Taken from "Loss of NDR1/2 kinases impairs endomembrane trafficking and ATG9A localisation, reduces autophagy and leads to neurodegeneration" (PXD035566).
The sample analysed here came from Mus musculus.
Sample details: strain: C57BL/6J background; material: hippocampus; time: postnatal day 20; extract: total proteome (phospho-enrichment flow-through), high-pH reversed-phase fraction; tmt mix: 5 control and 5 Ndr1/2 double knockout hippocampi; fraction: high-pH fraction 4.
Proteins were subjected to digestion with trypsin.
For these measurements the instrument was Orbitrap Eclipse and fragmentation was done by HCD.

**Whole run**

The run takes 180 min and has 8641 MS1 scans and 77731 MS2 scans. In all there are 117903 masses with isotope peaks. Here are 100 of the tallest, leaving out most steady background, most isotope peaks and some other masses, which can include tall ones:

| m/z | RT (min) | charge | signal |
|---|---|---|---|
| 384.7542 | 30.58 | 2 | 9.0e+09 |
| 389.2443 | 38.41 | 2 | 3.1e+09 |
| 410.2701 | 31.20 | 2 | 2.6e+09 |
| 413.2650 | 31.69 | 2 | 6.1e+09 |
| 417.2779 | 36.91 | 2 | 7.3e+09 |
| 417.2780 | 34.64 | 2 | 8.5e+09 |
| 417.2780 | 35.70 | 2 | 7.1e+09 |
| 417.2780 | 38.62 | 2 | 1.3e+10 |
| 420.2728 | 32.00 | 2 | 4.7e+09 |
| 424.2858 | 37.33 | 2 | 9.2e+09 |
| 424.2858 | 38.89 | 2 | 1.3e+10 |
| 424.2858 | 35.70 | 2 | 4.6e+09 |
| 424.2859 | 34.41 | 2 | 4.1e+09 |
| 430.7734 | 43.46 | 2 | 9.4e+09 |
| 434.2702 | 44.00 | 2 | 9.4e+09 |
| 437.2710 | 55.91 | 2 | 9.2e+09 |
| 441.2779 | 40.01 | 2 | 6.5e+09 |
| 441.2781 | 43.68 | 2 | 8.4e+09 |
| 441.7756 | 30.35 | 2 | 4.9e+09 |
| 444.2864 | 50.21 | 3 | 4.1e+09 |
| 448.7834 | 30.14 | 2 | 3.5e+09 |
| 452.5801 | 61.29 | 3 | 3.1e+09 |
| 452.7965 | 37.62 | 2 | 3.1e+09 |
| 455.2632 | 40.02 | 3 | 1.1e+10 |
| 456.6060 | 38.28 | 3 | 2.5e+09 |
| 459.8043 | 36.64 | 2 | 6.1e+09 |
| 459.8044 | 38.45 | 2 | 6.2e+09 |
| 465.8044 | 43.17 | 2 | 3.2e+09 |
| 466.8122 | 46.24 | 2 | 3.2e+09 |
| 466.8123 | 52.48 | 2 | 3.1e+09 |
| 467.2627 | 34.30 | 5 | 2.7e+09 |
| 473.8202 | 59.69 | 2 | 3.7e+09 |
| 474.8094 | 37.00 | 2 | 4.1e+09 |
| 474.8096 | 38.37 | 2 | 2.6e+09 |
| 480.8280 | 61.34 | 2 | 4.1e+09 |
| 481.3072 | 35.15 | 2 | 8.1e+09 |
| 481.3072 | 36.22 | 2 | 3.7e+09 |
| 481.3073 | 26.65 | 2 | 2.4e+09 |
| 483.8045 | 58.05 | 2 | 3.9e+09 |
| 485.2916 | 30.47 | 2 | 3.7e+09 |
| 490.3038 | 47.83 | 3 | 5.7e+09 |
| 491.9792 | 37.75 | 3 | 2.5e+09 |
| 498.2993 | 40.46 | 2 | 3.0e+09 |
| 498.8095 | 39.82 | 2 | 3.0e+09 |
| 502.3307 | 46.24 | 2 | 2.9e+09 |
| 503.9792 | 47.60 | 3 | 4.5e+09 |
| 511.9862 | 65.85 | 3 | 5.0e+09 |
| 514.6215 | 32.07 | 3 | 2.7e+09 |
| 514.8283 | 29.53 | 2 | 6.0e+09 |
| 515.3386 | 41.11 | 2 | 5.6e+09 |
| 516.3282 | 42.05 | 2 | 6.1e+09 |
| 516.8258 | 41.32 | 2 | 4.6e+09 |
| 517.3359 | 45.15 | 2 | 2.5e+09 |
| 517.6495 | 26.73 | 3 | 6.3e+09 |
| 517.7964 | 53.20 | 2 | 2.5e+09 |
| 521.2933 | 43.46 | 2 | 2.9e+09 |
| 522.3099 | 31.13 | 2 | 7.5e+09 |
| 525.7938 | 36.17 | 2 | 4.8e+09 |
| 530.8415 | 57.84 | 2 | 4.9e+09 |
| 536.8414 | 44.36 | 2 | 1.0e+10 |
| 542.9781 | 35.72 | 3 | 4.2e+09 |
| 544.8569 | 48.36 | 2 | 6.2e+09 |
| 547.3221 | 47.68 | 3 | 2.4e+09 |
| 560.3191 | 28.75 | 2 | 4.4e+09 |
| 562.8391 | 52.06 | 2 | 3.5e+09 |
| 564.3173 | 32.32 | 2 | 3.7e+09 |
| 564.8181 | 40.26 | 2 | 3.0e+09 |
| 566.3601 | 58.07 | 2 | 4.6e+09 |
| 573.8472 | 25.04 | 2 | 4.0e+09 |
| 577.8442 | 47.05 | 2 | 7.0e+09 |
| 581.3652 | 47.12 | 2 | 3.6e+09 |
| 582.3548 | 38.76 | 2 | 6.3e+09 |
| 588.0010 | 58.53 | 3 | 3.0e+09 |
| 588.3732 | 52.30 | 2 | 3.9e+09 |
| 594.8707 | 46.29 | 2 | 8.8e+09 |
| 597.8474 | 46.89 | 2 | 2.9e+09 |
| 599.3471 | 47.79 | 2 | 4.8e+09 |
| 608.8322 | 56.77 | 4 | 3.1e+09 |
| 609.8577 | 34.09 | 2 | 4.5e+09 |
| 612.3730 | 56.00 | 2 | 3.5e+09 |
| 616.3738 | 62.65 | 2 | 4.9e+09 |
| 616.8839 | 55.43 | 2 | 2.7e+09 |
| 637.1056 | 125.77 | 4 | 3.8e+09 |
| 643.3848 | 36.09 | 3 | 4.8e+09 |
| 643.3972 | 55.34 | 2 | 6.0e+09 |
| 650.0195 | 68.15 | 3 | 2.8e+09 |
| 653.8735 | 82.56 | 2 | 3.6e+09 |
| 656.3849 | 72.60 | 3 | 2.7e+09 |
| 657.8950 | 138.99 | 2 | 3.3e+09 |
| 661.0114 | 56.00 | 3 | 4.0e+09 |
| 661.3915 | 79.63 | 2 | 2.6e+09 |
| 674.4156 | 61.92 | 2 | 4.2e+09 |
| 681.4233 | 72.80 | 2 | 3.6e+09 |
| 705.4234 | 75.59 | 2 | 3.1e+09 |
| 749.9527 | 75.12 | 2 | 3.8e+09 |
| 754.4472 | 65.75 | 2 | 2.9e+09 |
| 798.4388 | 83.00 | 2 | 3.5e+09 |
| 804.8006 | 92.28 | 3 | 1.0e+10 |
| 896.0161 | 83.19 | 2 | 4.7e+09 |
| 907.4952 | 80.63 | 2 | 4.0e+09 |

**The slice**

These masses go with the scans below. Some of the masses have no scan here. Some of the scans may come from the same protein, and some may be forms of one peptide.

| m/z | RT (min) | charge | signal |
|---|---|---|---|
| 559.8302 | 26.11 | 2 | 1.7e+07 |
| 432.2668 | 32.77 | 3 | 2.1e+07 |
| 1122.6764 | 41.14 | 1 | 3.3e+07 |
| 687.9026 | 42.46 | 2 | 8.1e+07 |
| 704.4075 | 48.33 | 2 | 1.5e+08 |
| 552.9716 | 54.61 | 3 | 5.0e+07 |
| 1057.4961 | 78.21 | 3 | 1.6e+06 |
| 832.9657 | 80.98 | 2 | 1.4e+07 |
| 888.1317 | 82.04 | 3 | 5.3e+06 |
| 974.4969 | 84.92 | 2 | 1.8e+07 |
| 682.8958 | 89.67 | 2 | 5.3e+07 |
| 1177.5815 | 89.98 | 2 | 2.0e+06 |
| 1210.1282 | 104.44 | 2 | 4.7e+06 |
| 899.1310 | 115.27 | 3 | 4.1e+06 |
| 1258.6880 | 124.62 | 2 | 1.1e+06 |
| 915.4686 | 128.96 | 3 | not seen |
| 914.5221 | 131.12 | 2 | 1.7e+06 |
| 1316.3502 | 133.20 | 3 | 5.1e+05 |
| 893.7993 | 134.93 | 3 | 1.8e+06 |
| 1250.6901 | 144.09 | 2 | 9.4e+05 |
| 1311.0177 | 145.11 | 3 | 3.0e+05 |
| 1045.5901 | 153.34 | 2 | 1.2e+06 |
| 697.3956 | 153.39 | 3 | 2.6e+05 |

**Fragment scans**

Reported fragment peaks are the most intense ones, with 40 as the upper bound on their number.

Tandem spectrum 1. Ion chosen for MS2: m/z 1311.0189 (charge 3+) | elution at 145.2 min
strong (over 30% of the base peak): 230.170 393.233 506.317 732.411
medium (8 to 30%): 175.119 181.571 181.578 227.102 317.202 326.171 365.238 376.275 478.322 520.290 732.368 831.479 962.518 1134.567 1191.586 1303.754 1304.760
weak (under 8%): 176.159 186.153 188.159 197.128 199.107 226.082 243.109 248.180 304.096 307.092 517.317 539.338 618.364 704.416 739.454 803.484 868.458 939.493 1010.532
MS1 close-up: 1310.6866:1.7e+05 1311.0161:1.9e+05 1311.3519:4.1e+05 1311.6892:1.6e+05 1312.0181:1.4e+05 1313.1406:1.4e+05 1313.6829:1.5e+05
Ranked matches:
1) [+229.1629]-YLPEVMGDGLANQINNPEVEVDITK[+229.1629]PDMTIR via the M+1 peak (90%)
Protein: Glypican-1 (Gpc1, Q9QZF2)
Peak assignments: y1 (175.119); y4 (520.290); y6 (732.368); y9 (1303.754); b1 (393.233); b2 (506.317); b4 (732.411); b5 (831.479); b6 (962.518); b8 (1134.567); b9 (1191.586); a1 (365.238); a2 (478.322); a4 (704.416); a5 (803.484); int. PE-CO (199.107); int. PE (227.102); int. NQ (243.109); int. MGD (304.096); int. PEV (326.171); cleaved tag (230.170); y9 13C (1304.760)

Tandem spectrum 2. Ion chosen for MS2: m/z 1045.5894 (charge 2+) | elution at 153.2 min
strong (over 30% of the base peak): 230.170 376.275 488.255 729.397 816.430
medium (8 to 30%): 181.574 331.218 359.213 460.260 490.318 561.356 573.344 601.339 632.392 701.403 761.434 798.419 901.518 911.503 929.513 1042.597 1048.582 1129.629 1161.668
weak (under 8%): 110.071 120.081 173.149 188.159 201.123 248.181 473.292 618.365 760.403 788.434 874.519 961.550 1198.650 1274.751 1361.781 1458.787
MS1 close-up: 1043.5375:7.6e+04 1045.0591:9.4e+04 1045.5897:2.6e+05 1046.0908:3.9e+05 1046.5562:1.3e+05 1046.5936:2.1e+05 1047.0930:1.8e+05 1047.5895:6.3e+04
Ranked matches:
1) [+229.1629]-EELQSLISSLEAANK[+229.1629] (99%)
Protein: COMM domain-containing protein 8 (Commd8, Q9CZG3)
Peak assignments: y1 (376.275); y2 (490.318); y3 (561.356); y4 (632.392); y5 (761.434); y6 (874.519); y7 (961.550); y8 (1048.582); y9 (1161.668); y10 (1274.751); y11 (1361.781); b1 (359.213); b2 (488.255); b3 (601.339); b4 (729.397); b5 (816.430); b6 (929.513); b7 (1042.597); b8 (1129.629); b11 (1458.787); y2-NH3 (473.292); b5-H2O (798.419); b6-H2O (911.503); b9-H2O (1198.650); a1 (331.218); a2 (460.260); a3 (573.344); a4 (701.403); a5 (788.434); a6 (901.518); int. SL (201.123); cleaved tag (230.170)

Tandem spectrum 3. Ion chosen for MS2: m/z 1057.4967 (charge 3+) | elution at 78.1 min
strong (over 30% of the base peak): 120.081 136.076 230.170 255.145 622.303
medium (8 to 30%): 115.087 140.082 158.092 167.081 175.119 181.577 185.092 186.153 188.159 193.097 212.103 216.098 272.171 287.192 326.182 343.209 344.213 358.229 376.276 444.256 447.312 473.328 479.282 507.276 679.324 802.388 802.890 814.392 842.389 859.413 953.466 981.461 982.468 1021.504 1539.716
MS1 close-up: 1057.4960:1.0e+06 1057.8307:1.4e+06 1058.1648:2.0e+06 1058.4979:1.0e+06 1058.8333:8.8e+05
Ranked matches:
1) [+229.1629]-GGYDGYRPSFSNTPNSGYSQSQFTAPR (90%)
Protein: Caprin-1 (Caprin1, Q60865)
Peak assignments: y1 (175.119); y2 (272.171); y3 (343.209); y4 (444.256); y9 (1021.504); y14 (1539.716); b1 (287.192); b2 (344.213); b3 (507.276); b4 (622.303); b5 (679.324); b6 (842.389); y1-NH3 (158.092); y2-NH3 (255.145); y3-NH3 (326.182); b7-NH3 (981.461); a3 (479.282); a6 (814.392); int. PS-H2O (167.081); int. PS (185.092); int. PN (212.103); int. NT (216.098); immonium F (120.081); immonium Y (136.076); cleaved tag (230.170); b7-NH3 13C (982.468)

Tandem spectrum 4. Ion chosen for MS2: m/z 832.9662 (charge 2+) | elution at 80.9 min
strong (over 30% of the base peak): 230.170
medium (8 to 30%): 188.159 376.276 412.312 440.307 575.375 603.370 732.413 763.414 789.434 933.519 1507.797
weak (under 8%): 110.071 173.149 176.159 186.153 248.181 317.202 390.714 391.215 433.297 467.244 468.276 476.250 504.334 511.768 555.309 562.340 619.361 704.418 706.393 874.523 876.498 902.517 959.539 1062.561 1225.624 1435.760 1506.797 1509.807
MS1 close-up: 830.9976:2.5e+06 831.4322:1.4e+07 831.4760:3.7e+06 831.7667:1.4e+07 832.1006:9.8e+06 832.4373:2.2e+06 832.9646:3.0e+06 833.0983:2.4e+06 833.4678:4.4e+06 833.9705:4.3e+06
Ranked matches:
1) [+229.1629]-PLYEGLGSGGEK[+229.1629] (99%)
Protein: Actin-related protein 10 (Actr10, Q9QZB7)
Peak assignments: y1 (376.276); y3 (562.340); y4 (619.361); y5 (706.393); y6 (763.414); y7 (876.498); y8 (933.519); y9 (1062.561); y10 (1225.624); b2 (440.307); b3 (603.370); b4 (732.413); b5 (789.434); b6 (902.517); b7 (959.539); a2 (412.312); a3 (575.375); a4 (704.418); a6 (874.523); cleaved tag (230.170)

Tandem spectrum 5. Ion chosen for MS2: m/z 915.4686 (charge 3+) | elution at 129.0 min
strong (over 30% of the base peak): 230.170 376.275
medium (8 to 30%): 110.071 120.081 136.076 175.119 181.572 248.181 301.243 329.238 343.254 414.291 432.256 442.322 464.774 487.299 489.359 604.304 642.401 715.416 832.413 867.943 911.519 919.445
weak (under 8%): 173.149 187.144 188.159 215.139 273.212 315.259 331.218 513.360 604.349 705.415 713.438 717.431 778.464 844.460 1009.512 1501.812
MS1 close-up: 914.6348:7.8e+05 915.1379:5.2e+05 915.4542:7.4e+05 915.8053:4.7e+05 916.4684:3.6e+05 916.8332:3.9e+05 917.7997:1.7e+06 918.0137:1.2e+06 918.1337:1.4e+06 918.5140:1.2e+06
Ranked matches:
1) [+229.1629]-SLNRLDFITNESDLMYDNVVR via the M+1 peak (60%)
Protein: Pannexin-2 (Panx2, Q6IMP4), if the peptide is right
Peak assignments: y1 (175.119); y4 (487.299); y8 (1009.512); b6++ (464.774); b13++ (867.943); b6-NH3 (911.519); immonium F (120.081); immonium Y (136.076); cleaved tag (230.170)

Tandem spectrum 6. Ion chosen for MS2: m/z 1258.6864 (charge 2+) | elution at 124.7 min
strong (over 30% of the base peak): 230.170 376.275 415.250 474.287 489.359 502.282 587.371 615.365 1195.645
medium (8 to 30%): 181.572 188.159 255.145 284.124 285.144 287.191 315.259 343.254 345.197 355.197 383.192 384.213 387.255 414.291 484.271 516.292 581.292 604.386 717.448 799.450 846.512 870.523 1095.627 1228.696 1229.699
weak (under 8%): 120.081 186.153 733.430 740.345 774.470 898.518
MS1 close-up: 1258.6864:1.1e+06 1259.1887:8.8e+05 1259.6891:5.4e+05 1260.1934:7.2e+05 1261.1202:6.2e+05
Ranked matches:
1) [+229.1629]-GQSLPSVM[+15.9949]GSVPEGVLEDIK[+229.1629] (99%)
Protein: Actin-related protein 10 (Actr10, Q9QZB7)
Peak assignments: y1 (376.275); y2 (489.359); y3 (604.386); y4 (733.430); y5 (846.512); y9 (1228.696); b1 (287.191); b2 (415.250); b3 (502.282); b4 (615.365); b6 (799.450); b7 (898.518); b3-H2O (484.271); a2 (387.255); a3 (474.287); a4 (587.371); a7 (870.523); int. PEG (284.124); int. VPEG (383.192); cleaved tag (230.170); y9 13C (1229.699)

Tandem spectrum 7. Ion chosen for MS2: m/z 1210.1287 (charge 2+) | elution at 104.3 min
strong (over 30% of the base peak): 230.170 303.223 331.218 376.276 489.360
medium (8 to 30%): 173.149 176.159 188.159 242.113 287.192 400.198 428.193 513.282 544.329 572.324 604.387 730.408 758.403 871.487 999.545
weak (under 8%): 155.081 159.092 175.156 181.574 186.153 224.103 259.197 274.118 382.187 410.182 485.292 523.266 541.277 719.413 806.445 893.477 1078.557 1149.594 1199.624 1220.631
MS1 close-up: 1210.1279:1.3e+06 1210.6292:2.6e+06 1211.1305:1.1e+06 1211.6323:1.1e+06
Ranked matches:
1) [+229.1629]-TPGSWLQAEAAGQSSDDIK[+229.1629] (99%)
Protein: WAS/WASL-interacting protein family member 3 (Wipf3, P0C7L0)
Peak assignments: y1 (376.276); y2 (489.360); y3 (604.387); y4 (719.413); y5 (806.445); y6 (893.477); y8 (1078.557); y9 (1149.594); y10 (1220.631); b1 (331.218); b3 (485.292); b4 (572.324); b5 (758.403); b6 (871.487); b7 (999.545); b9 (1199.624); a1 (303.223); a4 (544.329); a5 (730.408); int. PG (155.081); int. PGS-H2O (224.103); int. PGS (242.113); int. SW (274.118); int. PGSW (428.193); int. PGSWL (541.277); immonium W (159.092); cleaved tag (230.170)

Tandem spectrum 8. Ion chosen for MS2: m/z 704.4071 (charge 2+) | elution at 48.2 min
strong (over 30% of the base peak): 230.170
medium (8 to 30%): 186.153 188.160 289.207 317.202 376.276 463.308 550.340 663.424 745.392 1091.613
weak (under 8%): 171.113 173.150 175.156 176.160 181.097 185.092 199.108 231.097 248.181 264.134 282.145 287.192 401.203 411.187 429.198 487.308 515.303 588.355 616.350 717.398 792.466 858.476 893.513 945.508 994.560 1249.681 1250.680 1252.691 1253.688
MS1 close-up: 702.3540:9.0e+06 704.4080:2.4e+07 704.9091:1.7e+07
Ranked matches:
1) [+229.1629]-SPTTELSSK[+229.1629] (99%)
Protein: WAS/WASL-interacting protein family member 3 (Wipf3, P0C7L0)
Peak assignments: y1 (376.276); y2 (463.308); y3 (550.340); y4 (663.424); y5 (792.466); y6 (893.513); y7 (994.560); y8 (1091.613); b1 (317.202); b3 (515.303); b4 (616.350); b5 (745.392); b6 (858.476); b7 (945.508); a1 (289.207); a3 (487.308); a4 (588.355); a5 (717.398); int. PT-CO (171.113); int. PT-H2O (181.097); int. PT (199.108); int. TE (231.097); int. PTTE (429.198); cleaved tag (230.170)

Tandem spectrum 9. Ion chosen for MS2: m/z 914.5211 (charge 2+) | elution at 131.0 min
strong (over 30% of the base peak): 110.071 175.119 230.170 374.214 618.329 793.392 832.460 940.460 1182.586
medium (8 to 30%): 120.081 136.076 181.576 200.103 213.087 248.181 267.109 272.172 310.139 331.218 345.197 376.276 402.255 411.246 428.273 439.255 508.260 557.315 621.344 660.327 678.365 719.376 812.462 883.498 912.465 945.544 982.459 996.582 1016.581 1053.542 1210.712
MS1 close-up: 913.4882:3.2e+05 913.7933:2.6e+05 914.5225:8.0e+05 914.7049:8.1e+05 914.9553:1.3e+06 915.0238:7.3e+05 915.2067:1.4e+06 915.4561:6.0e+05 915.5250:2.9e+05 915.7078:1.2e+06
Ranked matches:
1) [+229.1629]-TATDTLIAPLLDAGAR (99%)
Protein: Pannexin-2 (Panx2, Q6IMP4)
Peak assignments: y1 (175.119); y4 (374.214); y8 (812.462); y9 (883.498); y10 (996.582); y12 (1210.712); b1 (331.218); b2 (402.255); b4 (618.329); b5 (719.376); b6 (832.460); b7 (945.544); b8 (1016.581); int. AGA (200.103); int. PLLD (439.255); cleaved tag (230.170)
Probably mixed in: [+229.1629]-DYLGDFIEHYAQLGPSQPPDLAQAQDEPRR (4+, m/z 914.70): y3 (428.273); b2 (508.260); y4 (557.315); b3 (621.344); b4 (678.365); b5 (793.392); b6 (940.460); b7 (1053.542); b8 (1182.586)

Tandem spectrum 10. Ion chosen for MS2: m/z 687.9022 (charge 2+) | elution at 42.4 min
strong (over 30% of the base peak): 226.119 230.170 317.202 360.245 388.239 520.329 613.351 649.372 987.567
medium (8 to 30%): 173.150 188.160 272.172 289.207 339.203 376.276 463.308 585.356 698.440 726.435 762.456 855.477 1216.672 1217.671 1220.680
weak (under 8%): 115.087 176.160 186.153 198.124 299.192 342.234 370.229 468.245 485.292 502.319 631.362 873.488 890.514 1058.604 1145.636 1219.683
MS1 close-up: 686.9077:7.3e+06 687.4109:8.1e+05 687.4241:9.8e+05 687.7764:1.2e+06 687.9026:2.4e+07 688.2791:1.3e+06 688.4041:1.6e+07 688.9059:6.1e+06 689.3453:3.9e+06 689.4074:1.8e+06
Ranked matches:
1) [+229.1629]-SAPQIEGSK[+229.1629] (99%)
Protein: WAS/WASL-interacting protein family member 3 (Wipf3, P0C7L0)
Peak assignments: y1 (376.276); y2 (463.308); y3 (520.329); y4 (649.372); y5 (762.456); y6 (890.514); y7 (987.567); y8 (1058.604); b1 (317.202); b2 (388.239); b3 (485.292); b4 (613.351); b5 (726.435); b6 (855.477); y3-H2O (502.319); y4-H2O (631.362); y6-NH3 (873.488); b2-H2O (370.229); a1 (289.207); a2 (360.245); a4 (585.356); a5 (698.440); int. PQ-CO (198.124); int. PQ (226.119); int. PQI (339.203); int. PQIE (468.245); cleaved tag (230.170)

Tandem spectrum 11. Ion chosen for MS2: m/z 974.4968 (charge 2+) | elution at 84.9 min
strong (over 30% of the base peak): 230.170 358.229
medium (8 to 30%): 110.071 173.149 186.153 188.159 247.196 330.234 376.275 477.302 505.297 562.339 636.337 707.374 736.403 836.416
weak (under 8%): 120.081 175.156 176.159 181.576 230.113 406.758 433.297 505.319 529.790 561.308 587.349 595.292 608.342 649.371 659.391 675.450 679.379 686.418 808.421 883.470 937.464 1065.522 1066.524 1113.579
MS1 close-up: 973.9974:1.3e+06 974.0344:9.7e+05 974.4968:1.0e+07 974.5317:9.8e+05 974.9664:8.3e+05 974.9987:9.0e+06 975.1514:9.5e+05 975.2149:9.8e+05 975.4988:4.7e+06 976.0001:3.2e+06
Ranked matches:
1) [+229.1629]-QFMAETQFSSGEK[+229.1629] (99%)
Protein: Caprin-1 (Caprin1, Q60865)
Peak assignments: y1 (376.275); y2 (505.319); y3 (562.339); y4 (649.371); y5 (736.403); y6 (883.470); b1 (358.229); b2 (505.297); b3 (636.337); b4 (707.374); b5 (836.416); b6 (937.464); b7 (1065.522); a1 (330.234); a2 (477.302); a3 (608.342); a4 (679.379); a5 (808.421); int. TQ (230.113); immonium F (120.081); cleaved tag (230.170); b7 13C (1066.524)

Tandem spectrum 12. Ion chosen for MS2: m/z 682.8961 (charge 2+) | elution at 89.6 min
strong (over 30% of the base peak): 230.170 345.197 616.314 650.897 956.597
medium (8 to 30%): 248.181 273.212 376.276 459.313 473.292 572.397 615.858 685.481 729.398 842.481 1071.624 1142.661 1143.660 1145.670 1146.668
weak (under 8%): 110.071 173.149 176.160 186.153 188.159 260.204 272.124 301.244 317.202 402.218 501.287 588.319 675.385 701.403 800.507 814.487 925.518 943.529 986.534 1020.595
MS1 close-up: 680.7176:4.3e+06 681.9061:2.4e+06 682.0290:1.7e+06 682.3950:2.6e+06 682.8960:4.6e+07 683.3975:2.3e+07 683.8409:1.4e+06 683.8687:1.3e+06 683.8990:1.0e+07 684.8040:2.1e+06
Ranked matches:
1) [+229.1629]-N[+0.9840]GVDLLM[+15.9949]K[+229.1629] (99%)
Protein: Actin-related protein 2/3 complex subunit 5 (Arpc5, Q9CPW4)
Peak assignments: y1 (376.276); y7 (1020.595); b1 (345.197); b2 (402.218); b3 (501.287); b4 (616.314); b5 (729.398); b6 (842.481); y2-CH4SO (459.313); y3-CH4SO (572.397); y4-CH4SO (685.481); y5-CH4SO (800.507); y7-CH4SO (956.597); b7-CH4SO (925.518); a1 (317.202); a3 (473.292); a4 (588.319); a5 (701.403); a6 (814.487); p-CH4SO++ (650.897); int. GVD (272.124); cleaved tag (230.170)

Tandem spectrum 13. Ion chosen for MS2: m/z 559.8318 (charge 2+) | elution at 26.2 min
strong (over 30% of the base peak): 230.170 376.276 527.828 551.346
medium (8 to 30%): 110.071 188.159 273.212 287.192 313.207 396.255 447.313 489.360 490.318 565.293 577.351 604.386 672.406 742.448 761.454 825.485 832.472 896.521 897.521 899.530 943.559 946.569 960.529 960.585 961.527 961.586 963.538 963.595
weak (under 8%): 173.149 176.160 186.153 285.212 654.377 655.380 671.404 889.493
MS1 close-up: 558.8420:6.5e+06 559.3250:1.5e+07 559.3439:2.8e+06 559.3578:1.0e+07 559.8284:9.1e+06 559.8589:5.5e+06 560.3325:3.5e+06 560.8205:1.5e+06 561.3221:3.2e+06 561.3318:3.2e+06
Ranked matches:
1) [+229.1629]-GPGTSGGK[+229.1629] (90%)
Protein: WAS/WASL-interacting protein family member 3 (Wipf3, P0C7L0)
Peak assignments: y1 (376.276); y3 (490.318); y4 (577.351); y7 (832.472); b1 (287.192); cleaved tag (230.170)

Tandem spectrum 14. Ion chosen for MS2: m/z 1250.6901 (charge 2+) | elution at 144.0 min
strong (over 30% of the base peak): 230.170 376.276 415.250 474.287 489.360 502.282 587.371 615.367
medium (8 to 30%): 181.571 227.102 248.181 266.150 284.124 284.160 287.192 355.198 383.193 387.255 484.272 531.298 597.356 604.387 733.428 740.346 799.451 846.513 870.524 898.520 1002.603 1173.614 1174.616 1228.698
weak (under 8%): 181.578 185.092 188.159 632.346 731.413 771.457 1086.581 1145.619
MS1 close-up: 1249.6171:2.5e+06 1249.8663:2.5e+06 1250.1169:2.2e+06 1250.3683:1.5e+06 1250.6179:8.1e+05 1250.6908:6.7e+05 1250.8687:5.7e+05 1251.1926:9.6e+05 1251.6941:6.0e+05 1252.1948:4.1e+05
Against scan 6, the neutral mass is about 15.99 Da lighter. Shared peaks include that scan's b6, b7, y1, y2, y3, y4, y5 and y9.
Ranked matches:
1) [+229.1629]-GQSLPSVMGSVPEGVLEDIK[+229.1629] (99%)
Protein: Actin-related protein 10 (Actr10, Q9QZB7)
Peak assignments: y1 (376.276); y2 (489.360); y3 (604.387); y4 (733.428); y5 (846.513); y7 (1002.603); y9 (1228.698); b1 (287.192); b2 (415.250); b3 (502.282); b4 (615.367); b6 (799.451); b7 (898.520); b9 (1086.581); b10 (1173.614); b3-H2O (484.272); b4-H2O (597.356); a2 (387.255); a3 (474.287); a4 (587.371); a6 (771.457); a7 (870.524); a10 (1145.619); int. PS (185.092); int. PE (227.102); int. PSV-H2O (266.150); int. PEG (284.124); int. PSV (284.160); int. VPEG (383.193); cleaved tag (230.170); b10 13C (1174.616)

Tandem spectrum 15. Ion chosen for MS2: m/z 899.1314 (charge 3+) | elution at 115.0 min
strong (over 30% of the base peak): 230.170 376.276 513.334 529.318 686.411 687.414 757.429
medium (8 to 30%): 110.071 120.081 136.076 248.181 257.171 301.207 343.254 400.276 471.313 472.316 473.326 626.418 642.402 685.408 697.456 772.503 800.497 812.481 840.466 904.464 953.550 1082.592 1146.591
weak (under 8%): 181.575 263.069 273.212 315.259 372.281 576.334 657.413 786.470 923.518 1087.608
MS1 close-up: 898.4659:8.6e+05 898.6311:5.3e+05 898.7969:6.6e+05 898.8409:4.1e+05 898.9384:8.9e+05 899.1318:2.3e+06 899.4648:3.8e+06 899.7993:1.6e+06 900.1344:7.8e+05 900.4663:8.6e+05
Ranked matches:
1) [+229.1629]-AVELDM[+15.9949]LEYGNQFQDALHK[+229.1629] (99%)
Protein: Glutaredoxin-2, mitochondrial (Glrx2, Q923X4)
Peak assignments: y1 (376.276); y2 (513.334); y2++ (257.171); y3 (626.418); y4 (697.456); y5 (812.481); y7 (1087.608); b1 (301.207); b2 (400.276); b3 (529.318); b4 (642.402); b5 (757.429); b6 (904.464); b8 (1146.591); y6-NH3 (923.518); b6-CH4SO (840.466); b7-CH4SO (953.550); b8-CH4SO (1082.592); a1 (273.212); a2 (372.281); int. DM[+15.9949] (263.069); immonium H (110.071); immonium F (120.081); immonium Y (136.076); cleaved tag (230.170)

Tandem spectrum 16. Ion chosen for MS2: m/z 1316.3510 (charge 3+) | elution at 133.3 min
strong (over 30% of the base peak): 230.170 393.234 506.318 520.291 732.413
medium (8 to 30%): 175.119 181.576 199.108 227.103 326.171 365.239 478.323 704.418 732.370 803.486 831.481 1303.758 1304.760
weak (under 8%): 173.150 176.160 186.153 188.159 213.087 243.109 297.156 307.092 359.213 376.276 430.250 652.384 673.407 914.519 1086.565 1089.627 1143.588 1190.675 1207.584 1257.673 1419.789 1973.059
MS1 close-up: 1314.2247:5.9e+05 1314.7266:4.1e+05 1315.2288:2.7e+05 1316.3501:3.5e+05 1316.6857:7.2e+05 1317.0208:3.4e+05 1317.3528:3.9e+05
Ranked matches:
1) [+229.1629]-YLPEVM[+15.9949]GDGLANQINNPEVEVDITK[+229.1629]PDMTIR via the M+1 peak (90%)
Protein: Glypican-1 (Gpc1, Q9QZF2)
Peak assignments: y1 (175.119); y4 (520.291); y6 (732.370); y7 (1089.627); y8 (1190.675); y9 (1303.758); y9++ (652.384); b1 (393.234); b2 (506.318); b4 (732.413); b5 (831.481); b9 (1207.584); b6-CH4SO (914.519); b8-CH4SO (1086.565); b9-CH4SO (1143.588); a1 (365.239); a2 (478.323); a4 (704.418); a5 (803.486); int. PE-CO (199.108); int. PD (213.087); int. PE (227.103); int. NQ (243.109); int. PEV (326.171); cleaved tag (230.170); y9 13C (1304.760)

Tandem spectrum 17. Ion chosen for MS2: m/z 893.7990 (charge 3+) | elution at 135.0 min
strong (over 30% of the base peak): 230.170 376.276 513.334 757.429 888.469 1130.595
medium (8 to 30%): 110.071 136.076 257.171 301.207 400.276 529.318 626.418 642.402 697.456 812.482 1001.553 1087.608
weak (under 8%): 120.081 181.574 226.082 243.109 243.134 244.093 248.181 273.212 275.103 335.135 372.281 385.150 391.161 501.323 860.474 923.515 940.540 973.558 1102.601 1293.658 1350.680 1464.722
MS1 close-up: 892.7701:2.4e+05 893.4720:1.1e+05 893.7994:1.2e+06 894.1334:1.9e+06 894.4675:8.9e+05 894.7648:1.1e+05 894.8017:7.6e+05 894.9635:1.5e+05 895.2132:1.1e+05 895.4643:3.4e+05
Compared with scan 15, the neutral mass is about 16.00 Da lighter. Recurring here: scan 15's b5, y1, y2, y2++, y3, y4, y5 and y7. Shifted by that mass: that scan's b6 to 888.469, b8 to 1130.595.
Ranked matches:
1) [+229.1629]-AVELDMLEYGNQFQDALHK[+229.1629] (99%)
Protein: Glutaredoxin-2, mitochondrial (Glrx2, Q923X4)
Peak assignments: y1 (376.276); y2 (513.334); y2++ (257.171); y3 (626.418); y4 (697.456); y5 (812.482); y6 (940.540); y7 (1087.608); b1 (301.207); b2 (400.276); b3 (529.318); b4 (642.402); b5 (757.429); b6 (888.469); b7 (1001.553); b8 (1130.595); b9 (1293.658); b10 (1350.680); b11 (1464.722); y6-NH3 (923.515); a1 (273.212); a2 (372.281); a3 (501.323); a6 (860.474); a7 (973.558); a8 (1102.601); int. NQ (243.109); int. EL (243.134); int. QD (244.093); int. YGN (335.135); int. FQD (391.161); immonium H (110.071); immonium F (120.081); immonium Y (136.076); cleaved tag (230.170)

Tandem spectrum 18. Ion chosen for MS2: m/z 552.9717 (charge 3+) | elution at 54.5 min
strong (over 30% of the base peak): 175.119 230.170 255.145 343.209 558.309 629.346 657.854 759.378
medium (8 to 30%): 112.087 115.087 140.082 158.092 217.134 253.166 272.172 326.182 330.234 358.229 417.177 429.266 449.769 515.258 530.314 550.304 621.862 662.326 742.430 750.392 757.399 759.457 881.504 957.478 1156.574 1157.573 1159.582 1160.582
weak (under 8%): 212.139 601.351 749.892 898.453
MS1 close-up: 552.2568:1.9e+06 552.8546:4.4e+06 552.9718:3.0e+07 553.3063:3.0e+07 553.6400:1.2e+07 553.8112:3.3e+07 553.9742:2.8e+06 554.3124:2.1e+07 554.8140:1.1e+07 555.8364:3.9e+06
Ranked matches:
1) [+229.1629]-QAEALRPFGDAPR (99%)
Protein: Glypican-1 (Gpc1, Q9QZF2)
Peak assignments: y1 (175.119); y2 (272.172); y3 (343.209); y5 (515.258); y6 (662.326); y7 (759.378); y10++ (550.304); b1 (358.229); b2 (429.266); b3 (558.309); b4 (629.346); b5 (742.430); b6++ (449.769); b10++ (657.854); y1-NH3 (158.092); y2-NH3 (255.145); y3-NH3 (326.182); y8-NH3 (898.453); b6-NH3 (881.504); a1 (330.234); a3 (530.314); a4 (601.351); int. PFGD (417.177); immonium R-NH3 (112.087); cleaved tag (230.170)

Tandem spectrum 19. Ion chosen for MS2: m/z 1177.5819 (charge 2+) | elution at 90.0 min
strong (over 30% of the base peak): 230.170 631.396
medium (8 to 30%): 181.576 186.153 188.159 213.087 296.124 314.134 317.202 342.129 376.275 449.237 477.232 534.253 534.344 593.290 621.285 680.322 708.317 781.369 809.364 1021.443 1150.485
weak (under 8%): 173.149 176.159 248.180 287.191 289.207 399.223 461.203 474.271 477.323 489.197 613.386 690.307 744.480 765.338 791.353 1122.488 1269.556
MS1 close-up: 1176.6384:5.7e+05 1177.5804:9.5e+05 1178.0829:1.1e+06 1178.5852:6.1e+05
Ranked matches:
1) [+229.1629]-SC[+57.0215]GSSTPDEFPTDIPGTK[+229.1629] (99%)
Protein: Eukaryotic translation initiation factor 2 subunit 3, X-linked (Eif2s3x, Q9Z0N1)
Peak assignments: y1 (376.275); y2 (477.323); y3 (534.344); y4 (631.396); y5 (744.480); b1 (317.202); b2 (477.232); b3 (534.253); b4 (621.285); b5 (708.317); b6 (809.364); b8 (1021.443); b9 (1150.485); y4-H2O (613.386); b5-H2O (690.307); b6-H2O (791.353); a1 (289.207); a2 (449.237); a4 (593.290); a5 (680.322); a6 (781.369); a9 (1122.488); int. PD (213.087); int. TPD-H2O (296.124); int. TPD (314.134); int. PDE (342.129); int. FPTD (461.203); int. PDEF (489.197); cleaved tag (230.170)

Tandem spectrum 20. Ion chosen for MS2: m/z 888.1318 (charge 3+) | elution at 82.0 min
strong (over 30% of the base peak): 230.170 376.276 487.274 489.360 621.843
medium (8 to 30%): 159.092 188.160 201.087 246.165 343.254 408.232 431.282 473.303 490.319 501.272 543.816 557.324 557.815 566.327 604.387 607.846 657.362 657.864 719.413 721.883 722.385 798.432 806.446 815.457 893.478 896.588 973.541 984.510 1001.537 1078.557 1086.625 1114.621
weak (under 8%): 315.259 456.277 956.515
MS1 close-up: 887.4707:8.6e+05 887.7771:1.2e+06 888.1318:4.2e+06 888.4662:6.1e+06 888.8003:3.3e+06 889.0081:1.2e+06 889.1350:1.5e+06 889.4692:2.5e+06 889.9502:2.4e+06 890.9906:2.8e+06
Compared with scan 7, the neutral mass is about 243.13 Da heavier. The peaks in common include that scan's y1, y2, y3, y4, y5, y6 and y8. Moved by the same mass: scan 7's b4 to 815.457 (b6 here), b5 to 1001.537 (b7 here), b6 to 1114.621 (b8 here).
Ranked matches:
1) [+229.1629]-SRTPGSWLQAEAAGQSSDDIK[+229.1629] (99%)
Protein: WAS/WASL-interacting protein family member 3 (Wipf3, P0C7L0)
Peak assignments: y1 (376.276); y2 (489.360); y3 (604.387); y4 (719.413); y5 (806.446); y6 (893.478); y8 (1078.557); b2 (473.303); b6 (815.457); b6++ (408.232); b7 (1001.537); b7++ (501.272); b8 (1114.621); b8++ (557.815); b9++ (621.843); b10++ (657.362); b11++ (721.883); b2-NH3 (456.277); b3-NH3 (557.324); b6-NH3 (798.432); b7-NH3 (984.510); a7 (973.541); a8 (1086.625); int. AE (201.087); immonium W (159.092); cleaved tag (230.170); b10++ 13C (657.864); b11++ 13C (722.385)

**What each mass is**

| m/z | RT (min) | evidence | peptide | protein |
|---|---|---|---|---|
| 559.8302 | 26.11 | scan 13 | [+229.1629]-GPGTSGGK[+229.1629] | Wipf3 |
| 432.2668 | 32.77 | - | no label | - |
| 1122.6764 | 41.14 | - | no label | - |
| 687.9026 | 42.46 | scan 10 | [+229.1629]-SAPQIEGSK[+229.1629] | Wipf3 |
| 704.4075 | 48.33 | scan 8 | [+229.1629]-SPTTELSSK[+229.1629] | Wipf3 |
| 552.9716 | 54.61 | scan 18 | [+229.1629]-QAEALRPFGDAPR | Gpc1 |
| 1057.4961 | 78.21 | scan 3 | [+229.1629]-GGYDGYRPSFSNTPNSGYSQSQFTAPR | Caprin1 |
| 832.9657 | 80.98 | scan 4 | [+229.1629]-PLYEGLGSGGEK[+229.1629] | Actr10 |
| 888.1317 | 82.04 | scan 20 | [+229.1629]-SRTPGSWLQAEAAGQSSDDIK[+229.1629] | Wipf3 |
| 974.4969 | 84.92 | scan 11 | [+229.1629]-QFMAETQFSSGEK[+229.1629] | Caprin1 |
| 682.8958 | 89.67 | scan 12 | [+229.1629]-N[+0.9840]GVDLLM[+15.9949]K[+229.1629] | Arpc5 |
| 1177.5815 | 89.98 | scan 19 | [+229.1629]-SC[+57.0215]GSSTPDEFPTDIPGTK[+229.1629] | Eif2s3x |
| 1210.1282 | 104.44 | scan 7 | [+229.1629]-TPGSWLQAEAAGQSSDDIK[+229.1629] | Wipf3 |
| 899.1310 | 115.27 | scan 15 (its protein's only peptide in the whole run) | [+229.1629]-AVELDM[+15.9949]LEYGNQFQDALHK[+229.1629] | Glrx2 (rests on one peptide) |
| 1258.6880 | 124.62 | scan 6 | [+229.1629]-GQSLPSVM[+15.9949]GSVPEGVLEDIK[+229.1629] | Actr10 |
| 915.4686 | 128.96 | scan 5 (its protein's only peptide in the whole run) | [+229.1629]-SLNRLDFITNESDLMYDNVVR via the M+1 peak (uncertain) | Panx2, if the peptide is right (rests on one peptide) |
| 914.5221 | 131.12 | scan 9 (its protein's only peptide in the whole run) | [+229.1629]-TATDTLIAPLLDAGAR | Panx2 (rests on one peptide) |
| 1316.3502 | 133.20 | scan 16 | [+229.1629]-YLPEVM[+15.9949]GDGLANQINNPEVEVDITK[+229.1629]PDMTIR via the M+1 peak | Gpc1 |
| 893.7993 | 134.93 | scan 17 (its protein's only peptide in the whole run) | [+229.1629]-AVELDMLEYGNQFQDALHK[+229.1629] | Glrx2 (rests on one peptide) |
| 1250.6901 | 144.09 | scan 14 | [+229.1629]-GQSLPSVMGSVPEGVLEDIK[+229.1629] | Actr10 |
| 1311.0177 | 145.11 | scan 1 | [+229.1629]-YLPEVMGDGLANQINNPEVEVDITK[+229.1629]PDMTIR via the M+1 peak | Gpc1 |
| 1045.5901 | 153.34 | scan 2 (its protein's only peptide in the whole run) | [+229.1629]-EELQSLISSLEAANK[+229.1629] | Commd8 (rests on one peptide) |
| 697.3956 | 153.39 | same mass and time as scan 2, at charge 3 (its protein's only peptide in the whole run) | [+229.1629]-EELQSLISSLEAANK[+229.1629] | Commd8 (rests on one peptide) |

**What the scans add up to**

- Scans 1, 16 and 18: 2 peptides of Glypican-1 (Gpc1, Q9QZF2). These scans cover residues 194-206 and 423-453 of its 557 residues.
- Scans 3 and 11: 2 peptides of Caprin-1 (Caprin1, Q60865). These scans cover residues 296-308 and 632-658 of its 707 residues.
- Scans 4, 6 and 14: 2 peptides of Actin-related protein 10 (Actr10, Q9QZB7). These scans cover residues 2-13 and 192-211 of its 417 residues.
- Scans 7, 8, 10, 13 and 20: 5 peptides of WAS/WASL-interacting protein family member 3 (Wipf3, P0C7L0). These scans cover residues 80-88, 374-381, 392-400 and 451-471 of its 485 residues.